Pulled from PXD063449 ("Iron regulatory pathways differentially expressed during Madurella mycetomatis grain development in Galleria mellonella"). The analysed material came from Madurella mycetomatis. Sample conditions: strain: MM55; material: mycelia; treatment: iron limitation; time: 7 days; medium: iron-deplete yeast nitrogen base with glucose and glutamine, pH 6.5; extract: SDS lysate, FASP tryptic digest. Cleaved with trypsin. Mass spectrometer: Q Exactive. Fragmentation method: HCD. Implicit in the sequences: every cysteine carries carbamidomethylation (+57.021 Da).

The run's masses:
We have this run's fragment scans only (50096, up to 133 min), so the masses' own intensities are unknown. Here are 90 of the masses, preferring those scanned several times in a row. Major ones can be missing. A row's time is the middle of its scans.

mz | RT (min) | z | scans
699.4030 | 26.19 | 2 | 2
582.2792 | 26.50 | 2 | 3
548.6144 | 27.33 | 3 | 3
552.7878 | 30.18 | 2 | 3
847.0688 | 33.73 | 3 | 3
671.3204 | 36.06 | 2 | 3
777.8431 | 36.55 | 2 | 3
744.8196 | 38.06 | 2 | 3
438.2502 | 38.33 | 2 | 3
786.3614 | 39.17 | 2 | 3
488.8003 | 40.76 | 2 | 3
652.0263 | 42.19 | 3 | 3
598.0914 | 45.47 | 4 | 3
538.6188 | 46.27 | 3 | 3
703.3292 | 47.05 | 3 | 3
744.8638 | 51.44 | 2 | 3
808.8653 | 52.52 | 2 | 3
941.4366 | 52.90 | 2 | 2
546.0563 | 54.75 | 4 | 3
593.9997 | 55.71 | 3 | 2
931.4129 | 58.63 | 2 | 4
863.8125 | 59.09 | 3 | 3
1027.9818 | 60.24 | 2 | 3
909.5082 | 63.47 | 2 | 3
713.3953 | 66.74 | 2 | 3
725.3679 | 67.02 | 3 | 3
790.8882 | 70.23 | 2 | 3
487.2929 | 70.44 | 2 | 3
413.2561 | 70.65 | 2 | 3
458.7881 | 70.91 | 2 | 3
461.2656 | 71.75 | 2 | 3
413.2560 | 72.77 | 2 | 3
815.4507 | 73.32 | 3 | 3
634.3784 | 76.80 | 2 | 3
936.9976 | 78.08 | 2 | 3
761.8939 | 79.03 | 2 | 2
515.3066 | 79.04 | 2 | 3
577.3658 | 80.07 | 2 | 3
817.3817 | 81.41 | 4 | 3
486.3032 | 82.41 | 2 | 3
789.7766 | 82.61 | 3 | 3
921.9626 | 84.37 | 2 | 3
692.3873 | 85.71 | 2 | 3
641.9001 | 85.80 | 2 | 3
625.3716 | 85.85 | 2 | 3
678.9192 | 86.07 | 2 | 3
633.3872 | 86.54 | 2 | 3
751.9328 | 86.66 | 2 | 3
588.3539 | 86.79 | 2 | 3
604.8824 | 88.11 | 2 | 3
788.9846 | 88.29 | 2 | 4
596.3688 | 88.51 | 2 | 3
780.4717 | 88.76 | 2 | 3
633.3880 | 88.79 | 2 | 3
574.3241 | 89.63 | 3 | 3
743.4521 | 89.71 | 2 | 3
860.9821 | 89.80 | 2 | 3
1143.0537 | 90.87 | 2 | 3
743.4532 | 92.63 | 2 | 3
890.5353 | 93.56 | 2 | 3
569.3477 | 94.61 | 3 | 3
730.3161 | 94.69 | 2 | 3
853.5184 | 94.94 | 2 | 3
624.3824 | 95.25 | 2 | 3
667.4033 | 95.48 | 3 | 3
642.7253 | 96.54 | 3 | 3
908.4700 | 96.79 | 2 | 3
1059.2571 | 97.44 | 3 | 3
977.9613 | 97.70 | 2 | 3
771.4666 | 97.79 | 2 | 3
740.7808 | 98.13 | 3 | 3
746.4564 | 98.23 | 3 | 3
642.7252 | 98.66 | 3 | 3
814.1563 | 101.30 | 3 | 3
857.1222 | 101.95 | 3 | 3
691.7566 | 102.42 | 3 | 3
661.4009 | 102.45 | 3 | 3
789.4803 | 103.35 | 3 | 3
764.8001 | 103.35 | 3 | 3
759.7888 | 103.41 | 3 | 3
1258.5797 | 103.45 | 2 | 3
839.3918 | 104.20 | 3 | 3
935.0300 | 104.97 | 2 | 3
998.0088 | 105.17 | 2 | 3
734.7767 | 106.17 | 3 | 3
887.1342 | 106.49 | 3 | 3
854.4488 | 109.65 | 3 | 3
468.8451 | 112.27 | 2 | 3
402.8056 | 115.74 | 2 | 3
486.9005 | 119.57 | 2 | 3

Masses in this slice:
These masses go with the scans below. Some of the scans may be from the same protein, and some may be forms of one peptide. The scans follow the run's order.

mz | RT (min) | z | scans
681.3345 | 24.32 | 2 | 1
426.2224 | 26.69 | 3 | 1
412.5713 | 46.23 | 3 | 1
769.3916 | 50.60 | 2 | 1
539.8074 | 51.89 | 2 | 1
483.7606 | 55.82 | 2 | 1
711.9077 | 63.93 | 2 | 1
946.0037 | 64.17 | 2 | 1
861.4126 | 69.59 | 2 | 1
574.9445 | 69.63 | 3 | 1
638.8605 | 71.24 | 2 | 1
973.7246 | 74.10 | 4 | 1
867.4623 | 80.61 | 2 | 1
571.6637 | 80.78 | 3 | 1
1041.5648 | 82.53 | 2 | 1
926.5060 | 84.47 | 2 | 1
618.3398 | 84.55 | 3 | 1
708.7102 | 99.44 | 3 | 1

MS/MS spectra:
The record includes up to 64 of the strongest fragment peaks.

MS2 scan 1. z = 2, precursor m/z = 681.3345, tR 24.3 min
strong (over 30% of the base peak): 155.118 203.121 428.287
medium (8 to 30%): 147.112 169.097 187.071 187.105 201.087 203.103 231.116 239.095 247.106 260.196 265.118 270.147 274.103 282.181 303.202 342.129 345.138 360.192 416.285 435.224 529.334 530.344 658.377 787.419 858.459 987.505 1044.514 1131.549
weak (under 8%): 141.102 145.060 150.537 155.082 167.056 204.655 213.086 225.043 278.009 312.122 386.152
Annotated peaks: int PA-CO at 141.102, int SG at 145.060, y1 at 147.112, int PA at 169.097, int GE at 187.071, int EA at 201.087, a2 at 203.121, b2 at 231.116, y2 at 260.196, int TPA at 270.147, int SGE at 274.103, int PAI at 282.181, int SGEA at 345.138, y4 at 428.287, y5 at 529.334, y6 at 658.377, y7 at 787.419, y8 at 858.459, y9 at 987.505, y10 at 1044.514, y11 at 1131.549
Sequence: VMSGEAEETPAIK, 0.99
From: Putative nitronate monooxygenase (MMYC01_201525, A0A175W525)

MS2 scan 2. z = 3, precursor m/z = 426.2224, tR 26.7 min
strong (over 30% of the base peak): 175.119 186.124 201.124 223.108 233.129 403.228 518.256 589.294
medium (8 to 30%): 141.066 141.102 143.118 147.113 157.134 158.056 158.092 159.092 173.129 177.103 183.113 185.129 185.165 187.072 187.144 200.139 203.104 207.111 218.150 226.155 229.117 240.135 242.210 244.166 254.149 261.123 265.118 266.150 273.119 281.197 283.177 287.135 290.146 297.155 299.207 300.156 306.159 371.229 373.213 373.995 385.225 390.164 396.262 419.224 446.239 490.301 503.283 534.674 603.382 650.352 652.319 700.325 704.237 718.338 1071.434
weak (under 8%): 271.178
Annotated peaks: b3-H2O^2 at 141.102, y1-NH3 at 158.092, y1 at 175.119, b2 at 186.124, int AD at 187.072, int DL-CO at 201.124, int DL at 229.117, int PY-CO at 233.129, int PY at 261.123, y2-NH3 at 273.119, b3-H2O at 281.197, y2 at 290.146, b3 at 299.207, int ADL at 300.156, int PYE at 390.164, b4 at 396.262, y3 at 403.228, y4 at 518.256, y5 at 589.294, y6-H2O at 700.325, y6 at 718.338
Sequence: GKIPYEADLDR, 0.99
From: Putative nitronate monooxygenase (MMYC01_201525, A0A175W525)

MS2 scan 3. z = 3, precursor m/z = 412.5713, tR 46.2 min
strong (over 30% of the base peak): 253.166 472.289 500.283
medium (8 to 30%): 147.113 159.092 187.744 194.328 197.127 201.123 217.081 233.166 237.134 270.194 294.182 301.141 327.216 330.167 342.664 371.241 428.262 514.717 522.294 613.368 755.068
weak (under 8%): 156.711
Annotated peaks: y1 at 147.113, int TD at 217.081, b2-NH3 at 253.166, b2 at 270.194, y2 at 294.182, int ITD at 330.167, b3 at 371.241, a4 at 472.289, b4 at 500.283, y4 at 522.294, b5 at 613.368
Sequence: IRTEITDLFK, 0.99
From: Putative nitronate monooxygenase (MMYC01_201525, A0A175W525)

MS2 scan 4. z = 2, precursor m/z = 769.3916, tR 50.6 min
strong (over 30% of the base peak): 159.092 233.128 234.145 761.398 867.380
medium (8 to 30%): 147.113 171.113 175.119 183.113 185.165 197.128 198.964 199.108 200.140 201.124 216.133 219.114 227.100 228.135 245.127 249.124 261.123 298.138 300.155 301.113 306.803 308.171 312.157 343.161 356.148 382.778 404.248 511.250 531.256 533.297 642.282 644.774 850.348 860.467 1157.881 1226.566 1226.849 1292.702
Annotated peaks: y1 at 147.113, a2 at 200.140, y2-H2O at 216.133, b2 at 228.135, y2 at 234.145, int EGL at 300.155, int NDA at 301.113, b3 at 343.161, y4 at 404.248, y5 at 533.297, y7 at 761.398, y8 at 860.467
Sequence: LNDATYVLDEGLSK, 0.99
From: Ubiquitin conjugation factor E4 (MMYC01_207676, A0A175W0F2)

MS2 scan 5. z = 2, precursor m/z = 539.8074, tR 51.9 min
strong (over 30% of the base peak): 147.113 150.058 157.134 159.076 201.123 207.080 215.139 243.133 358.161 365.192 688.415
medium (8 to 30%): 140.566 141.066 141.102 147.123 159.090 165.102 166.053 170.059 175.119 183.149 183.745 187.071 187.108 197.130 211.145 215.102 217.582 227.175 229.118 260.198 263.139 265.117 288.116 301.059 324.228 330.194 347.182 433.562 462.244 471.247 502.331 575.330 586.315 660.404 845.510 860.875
Annotated peaks: y1 at 150.058, y2 at 207.080, b3-H2O at 347.182, b3 at 365.192, b4 at 462.244, b5 at 575.330, b6 at 688.415
Sequence: INHPILLAGM, 0.99
From: Putative nitronate monooxygenase (MMYC01_201525, A0A175W525)

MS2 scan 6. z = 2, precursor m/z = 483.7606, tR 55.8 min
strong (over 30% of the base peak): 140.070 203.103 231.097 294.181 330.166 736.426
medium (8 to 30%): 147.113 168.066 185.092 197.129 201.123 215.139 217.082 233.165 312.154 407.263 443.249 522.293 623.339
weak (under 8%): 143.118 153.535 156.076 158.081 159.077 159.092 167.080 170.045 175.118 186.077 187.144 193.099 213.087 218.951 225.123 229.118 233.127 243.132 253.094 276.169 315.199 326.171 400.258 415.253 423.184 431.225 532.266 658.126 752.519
Relative to scan 3, this peptide measures about 269.19 Da lighter. Shared peaks include scan 3's y1, y2 and y4. Moved by the same mass: scan 3's b4 to 231.097 (b2 here).
Annotated peaks: y1 at 147.113, int IT-CO at 187.144, int IT-H2O at 197.129, int DL-CO at 201.123, a2 at 203.103, b2-H2O at 213.087, int IT at 215.139, int TD at 217.082, int EI-H2O at 225.123, int DL at 229.118, b2 at 231.097, int EI at 243.132, y2-H2O at 276.169, y2 at 294.181, int ITD-H2O at 312.154, b3-H2O at 326.171, int ITD at 330.166, y3 at 407.263, int ITDL at 443.249, y4 at 522.293, y5 at 623.339, y6 at 736.426
Sequence: TEITDLFK, 0.99
From: Putative nitronate monooxygenase (MMYC01_201525, A0A175W525)

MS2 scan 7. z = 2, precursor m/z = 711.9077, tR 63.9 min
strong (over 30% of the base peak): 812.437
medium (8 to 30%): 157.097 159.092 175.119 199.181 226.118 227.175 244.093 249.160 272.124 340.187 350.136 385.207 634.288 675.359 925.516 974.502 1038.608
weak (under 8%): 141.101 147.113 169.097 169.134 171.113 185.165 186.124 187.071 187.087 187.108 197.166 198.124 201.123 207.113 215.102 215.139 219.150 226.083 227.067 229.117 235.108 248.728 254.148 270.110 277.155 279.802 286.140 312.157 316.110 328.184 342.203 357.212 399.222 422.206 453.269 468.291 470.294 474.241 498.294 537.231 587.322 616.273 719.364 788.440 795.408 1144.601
Annotated peaks: b2 at 157.097, y1 at 175.119, b3 at 272.124, int VDL at 328.184, int DLL at 342.203, a4 at 357.212, b4 at 385.207, a5 at 470.294, y5 at 474.241, b5 at 498.294, y6 at 587.322, y8-NH3 at 795.408, y8 at 812.437, y9 at 925.516, y10 at 1038.608
Sequence: GVDLLLPQIGGNAR, 0.99
From: Putative nitronate monooxygenase (MMYC01_201525, A0A175W525)

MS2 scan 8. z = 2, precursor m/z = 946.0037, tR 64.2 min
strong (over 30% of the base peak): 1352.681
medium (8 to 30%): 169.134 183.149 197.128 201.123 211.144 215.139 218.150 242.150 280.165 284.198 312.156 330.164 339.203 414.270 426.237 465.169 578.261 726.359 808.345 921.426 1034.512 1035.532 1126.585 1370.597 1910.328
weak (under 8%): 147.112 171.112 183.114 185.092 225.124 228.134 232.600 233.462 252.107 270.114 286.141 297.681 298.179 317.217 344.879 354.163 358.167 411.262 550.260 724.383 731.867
Annotated peaks: b2-H2O at 183.114, b2 at 201.123, b3-H2O at 280.165, b3 at 298.179, int EVT-H2O at 312.156, int EVT at 330.164, int PLQ at 339.203, b4 at 411.262, int SPLQ at 426.237, y6 at 726.359, y13-H2O^2 at 731.867, y10 at 1126.585, y12 at 1352.681
Sequence: ISPLQPEVTTVYFSGPR, 0.90
From: Ubiquitin conjugation factor E4 (MMYC01_207676, A0A175W0F2)

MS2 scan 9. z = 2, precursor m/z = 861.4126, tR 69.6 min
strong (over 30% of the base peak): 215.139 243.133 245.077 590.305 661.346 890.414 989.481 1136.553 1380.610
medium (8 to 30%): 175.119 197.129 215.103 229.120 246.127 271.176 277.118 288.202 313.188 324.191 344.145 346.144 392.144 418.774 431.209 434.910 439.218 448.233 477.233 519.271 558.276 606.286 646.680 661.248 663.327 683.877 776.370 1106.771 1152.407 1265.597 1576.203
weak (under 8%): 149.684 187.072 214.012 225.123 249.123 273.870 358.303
Annotated peaks: y1 at 175.119, int DA at 187.072, int VD at 215.103, a2 at 215.139, b2-H2O at 225.123, b2 at 243.133, int DE at 245.077, int EF-CO at 249.123, y2-NH3 at 271.176, int EF at 277.118, y2 at 288.202, b3-H2O at 324.191, int VDE at 344.145, int DEF at 392.144, y3-NH3 at 431.209, b4-H2O at 439.218, y3 at 448.233, y4 at 519.271, y5 at 590.305, y6 at 661.346, y7 at 776.370, y8 at 890.414, y9 at 989.481, y10 at 1136.553, y11 at 1265.597, y12 at 1380.610
Sequence: EIVDEFVNDAAACIR, 0.99
From: Putative nitronate monooxygenase (MMYC01_201525, A0A175W525)

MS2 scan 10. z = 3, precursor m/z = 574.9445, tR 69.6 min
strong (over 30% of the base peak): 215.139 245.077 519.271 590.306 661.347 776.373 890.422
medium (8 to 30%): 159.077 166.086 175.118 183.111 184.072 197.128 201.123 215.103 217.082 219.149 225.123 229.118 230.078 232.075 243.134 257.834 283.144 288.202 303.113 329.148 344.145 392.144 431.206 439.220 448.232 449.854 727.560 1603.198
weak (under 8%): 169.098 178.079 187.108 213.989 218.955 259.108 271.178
Annotated peaks: y1 at 175.118, int VD-CO at 187.108, int VD at 215.103, a2 at 215.139, int DE-CO at 217.082, b2-H2O at 225.123, int ND at 230.078, int AC at 232.075, b2 at 243.134, int DE at 245.077, y2-NH3 at 271.178, y2 at 288.202, int AAC at 303.113, int VND at 329.148, int VDE at 344.145, int DEF at 392.144, y3-NH3 at 431.206, b4-H2O at 439.220, y3 at 448.232, y4 at 519.271, y5 at 590.306, y6 at 661.347, y7 at 776.373, y8 at 890.422
Sequence: EIVDEFVNDAAACIR picked at isotope +1, 0.99
From: Putative nitronate monooxygenase (MMYC01_201525, A0A175W525)

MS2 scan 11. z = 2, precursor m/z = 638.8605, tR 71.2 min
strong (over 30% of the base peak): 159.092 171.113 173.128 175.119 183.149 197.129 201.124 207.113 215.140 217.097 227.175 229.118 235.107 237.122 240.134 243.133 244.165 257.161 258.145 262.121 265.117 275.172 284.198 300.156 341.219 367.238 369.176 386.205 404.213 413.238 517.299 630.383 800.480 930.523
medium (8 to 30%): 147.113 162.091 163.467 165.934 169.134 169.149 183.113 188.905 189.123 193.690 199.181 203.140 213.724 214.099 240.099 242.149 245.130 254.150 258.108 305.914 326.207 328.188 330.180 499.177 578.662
Annotated peaks: y1 at 147.113, a2 at 207.113, b2-H2O at 217.097, b2 at 235.107, y2-H2O at 257.161, y2-NH3 at 258.145, y2 at 275.172, int GIL at 284.198, int IEG at 300.156, b3-H2O at 330.180, y3-H2O at 386.205, y3 at 404.213, int IEGI at 413.238, y4 at 517.299, y5 at 630.383, y7 at 800.480
Sequence: FSIEGILLEQK, 0.99
From: Ubiquitin conjugation factor E4 (MMYC01_207676, A0A175W0F2)

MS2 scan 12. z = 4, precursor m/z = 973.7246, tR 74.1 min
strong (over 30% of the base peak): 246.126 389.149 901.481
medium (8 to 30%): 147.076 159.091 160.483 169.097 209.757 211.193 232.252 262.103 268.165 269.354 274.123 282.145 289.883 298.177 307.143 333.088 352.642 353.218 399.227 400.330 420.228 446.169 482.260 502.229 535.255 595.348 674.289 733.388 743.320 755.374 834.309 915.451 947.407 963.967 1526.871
Annotated peaks: int PA at 169.097, a2 at 246.126, int PAV at 268.165, b2 at 274.123, int VPT at 298.177, y2 at 307.143, int GCD at 333.088, b3 at 389.149, int LDLG at 399.227, y3 at 420.228, int DLGC at 446.169, int PAVVD at 482.260, b4 at 502.229, y4 at 535.255, int PAVVDL at 595.348, y6 at 733.388, b7 at 834.309, y8 at 901.481, b8 at 947.407
Sequence: CLDLGCDIICAQGGEGGGHTGHVPTTVLIPAVVDLCK picked at isotope +2, 0.90
From: Putative nitronate monooxygenase (MMYC01_201525, A0A175W525)

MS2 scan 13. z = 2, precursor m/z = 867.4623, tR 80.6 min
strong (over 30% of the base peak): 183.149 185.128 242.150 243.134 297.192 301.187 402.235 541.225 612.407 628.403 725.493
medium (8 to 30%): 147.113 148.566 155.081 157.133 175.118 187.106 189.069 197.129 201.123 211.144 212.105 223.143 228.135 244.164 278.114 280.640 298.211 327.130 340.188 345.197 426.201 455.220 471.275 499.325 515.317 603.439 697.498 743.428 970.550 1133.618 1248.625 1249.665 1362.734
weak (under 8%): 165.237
Annotated peaks: y1 at 147.113, a2 at 157.133, b2 at 185.128, b3 at 242.150, y2 at 244.164, y3 at 301.187, y4 at 402.235, y5 at 515.317, y6 at 628.403, y7 at 743.428, y9 at 970.550, y10 at 1133.618
Sequence: LAGMLDYNLDILTGPK, 0.99
From: Ubiquitin conjugation factor E4 (MMYC01_207676, A0A175W0F2)

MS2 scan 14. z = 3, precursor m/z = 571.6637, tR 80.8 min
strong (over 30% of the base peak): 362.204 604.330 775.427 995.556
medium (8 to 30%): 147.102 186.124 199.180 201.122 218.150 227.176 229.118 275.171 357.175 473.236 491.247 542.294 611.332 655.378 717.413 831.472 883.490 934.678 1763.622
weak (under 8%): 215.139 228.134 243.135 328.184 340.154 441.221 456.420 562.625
Annotated peaks: b2 at 186.124, int LI-CO at 199.180, y2-NH3 at 201.122, int EL-CO at 215.139, y2 at 218.150, int LI at 227.176, int LN at 228.134, int ID at 229.118, int EL at 243.135, y3 at 275.171, int LNE at 357.175, y4 at 362.204, y5-H2O at 473.236, y5 at 491.247, b5 at 542.294, y6 at 604.330, b6 at 655.378, y7 at 717.413, b15-NH3^2 at 775.427, b8 at 883.490
Sequence: GKLNELIDIIIESGAK, 0.99
From: Putative nitronate monooxygenase (MMYC01_201525, A0A175W525)

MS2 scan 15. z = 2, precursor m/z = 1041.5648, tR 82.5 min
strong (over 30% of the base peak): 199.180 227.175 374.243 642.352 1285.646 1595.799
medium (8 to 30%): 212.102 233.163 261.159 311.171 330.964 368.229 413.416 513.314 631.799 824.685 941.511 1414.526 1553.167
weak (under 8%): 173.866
Annotated peaks: a2 at 199.180, int PN at 212.102, b2 at 227.175, int IF-CO at 233.163, int IF at 261.159, int PNV at 311.171, y3-NH3 at 368.229, b3 at 374.243, y5 at 513.314, y6 at 642.352, y9 at 941.511, y12 at 1285.646, y15 at 1595.799
Sequence: LIFLPNVSQELADEGAPLR, 0.90
From: Ubiquitin conjugation factor E4 (MMYC01_207676, A0A175W0F2)

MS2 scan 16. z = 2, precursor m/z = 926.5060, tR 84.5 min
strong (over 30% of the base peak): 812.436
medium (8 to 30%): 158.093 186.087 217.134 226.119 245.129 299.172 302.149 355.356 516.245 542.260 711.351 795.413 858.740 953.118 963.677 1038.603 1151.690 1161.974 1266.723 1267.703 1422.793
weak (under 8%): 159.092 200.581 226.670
Annotated peaks: a2 at 158.093, b2 at 186.087, int PF-CO at 217.134, int PQ at 226.119, int PF at 245.129, int QIG at 299.172, int PFG at 302.149, int PFGVD at 516.245, y8-NH3 at 795.413, y8 at 812.436, y10 at 1038.603, y11 at 1151.690, y12 at 1266.723, y14 at 1422.793
Sequence: NAPFGVDLLLPQIGGNAR, 0.90
From: Putative nitronate monooxygenase (MMYC01_201525, A0A175W525)

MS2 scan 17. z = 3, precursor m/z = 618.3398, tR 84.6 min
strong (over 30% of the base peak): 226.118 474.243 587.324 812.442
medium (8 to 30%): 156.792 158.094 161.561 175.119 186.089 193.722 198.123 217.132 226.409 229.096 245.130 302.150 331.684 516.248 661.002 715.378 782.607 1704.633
Annotated peaks: a2 at 158.094, y1 at 175.119, b2 at 186.089, int PQ-CO at 198.123, int PF-CO at 217.132, int PQ at 226.118, int GGN at 229.096, int PF at 245.130, int PFG at 302.150, y5 at 474.243, int PFGVD at 516.248, y6 at 587.324, y7 at 715.378, y8 at 812.442
Sequence: NAPFGVDLLLPQIGGNAR picked at isotope +1, 0.90
From: Putative nitronate monooxygenase (MMYC01_201525, A0A175W525)

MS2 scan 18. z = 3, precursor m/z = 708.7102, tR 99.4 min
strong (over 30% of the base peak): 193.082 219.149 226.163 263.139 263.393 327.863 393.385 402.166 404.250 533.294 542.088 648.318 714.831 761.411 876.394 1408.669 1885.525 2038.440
Relative to scan 4, the neutral mass is about 586.34 Da heavier. Recurring here: scan 4's y4, y5 and y7.
Annotated peaks: a2 at 219.149, y4 at 404.250, y5 at 533.294, y6 at 648.318, y7 at 761.411
Sequence: FVNLLLNDATYVLDEGLSK, 0.60; alternatively something unlisted, 0.40
From: Ubiquitin conjugation factor E4 (MMYC01_207676, A0A175W0F2), if the peptide is right

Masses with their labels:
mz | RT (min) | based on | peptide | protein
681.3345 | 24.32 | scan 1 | VMSGEAEETPAIK | Putative nitronate monooxygenase (A0A175W525)
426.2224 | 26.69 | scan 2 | GKIPYEADLDR | Putative nitronate monooxygenase (A0A175W525)
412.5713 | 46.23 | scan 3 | IRTEITDLFK | Putative nitronate monooxygenase (A0A175W525)
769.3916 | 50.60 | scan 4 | LNDATYVLDEGLSK | Ubiquitin conjugation factor E4 (A0A175W0F2)
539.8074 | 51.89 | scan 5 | INHPILLAGM | Putative nitronate monooxygenase (A0A175W525)
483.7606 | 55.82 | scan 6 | TEITDLFK | Putative nitronate monooxygenase (A0A175W525)
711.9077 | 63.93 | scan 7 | GVDLLLPQIGGNAR | Putative nitronate monooxygenase (A0A175W525)
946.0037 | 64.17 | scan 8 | ISPLQPEVTTVYFSGPR | Ubiquitin conjugation factor E4 (A0A175W0F2)
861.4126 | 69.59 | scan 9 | EIVDEFVNDAAACIR | Putative nitronate monooxygenase (A0A175W525)
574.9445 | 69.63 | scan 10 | EIVDEFVNDAAACIR picked at isotope +1 | Putative nitronate monooxygenase (A0A175W525)
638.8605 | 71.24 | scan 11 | FSIEGILLEQK | Ubiquitin conjugation factor E4 (A0A175W0F2)
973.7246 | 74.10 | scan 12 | CLDLGCDIICAQGGEGGGHTGHVPTTVLIPAVVDLCK picked at isotope +2 | Putative nitronate monooxygenase (A0A175W525)
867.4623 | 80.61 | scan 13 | LAGMLDYNLDILTGPK | Ubiquitin conjugation factor E4 (A0A175W0F2)
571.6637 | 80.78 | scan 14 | GKLNELIDIIIESGAK | Putative nitronate monooxygenase (A0A175W525)
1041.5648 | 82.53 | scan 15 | LIFLPNVSQELADEGAPLR | Ubiquitin conjugation factor E4 (A0A175W0F2)
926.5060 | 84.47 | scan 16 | NAPFGVDLLLPQIGGNAR | Putative nitronate monooxygenase (A0A175W525)
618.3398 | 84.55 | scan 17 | NAPFGVDLLLPQIGGNAR picked at isotope +1 | Putative nitronate monooxygenase (A0A175W525)
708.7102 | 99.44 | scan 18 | FVNLLLNDATYVLDEGLSK (uncertain) | Ubiquitin conjugation factor E4 (A0A175W0F2), if the peptide is right

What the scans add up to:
- Scans 1, 2, 3, 5, 6, 7, 9, 10, 12, 14, 16 and 17: 10 peptides of Putative nitronate monooxygenase (MMYC01_201525, A0A175W525). These scans cover residues 7-26, 72-89, 98-113, 150-186, 289-312 and 354-368 of its 377 residues.
- Scans 4, 8, 11, 13 and 15: 5 peptides of Ubiquitin conjugation factor E4 (MMYC01_207676, A0A175W0F2). These scans cover residues 162-180, 367-383, 597-607, 806-819 and 888-903 of its 1086 residues. Scan 18 may belong here too.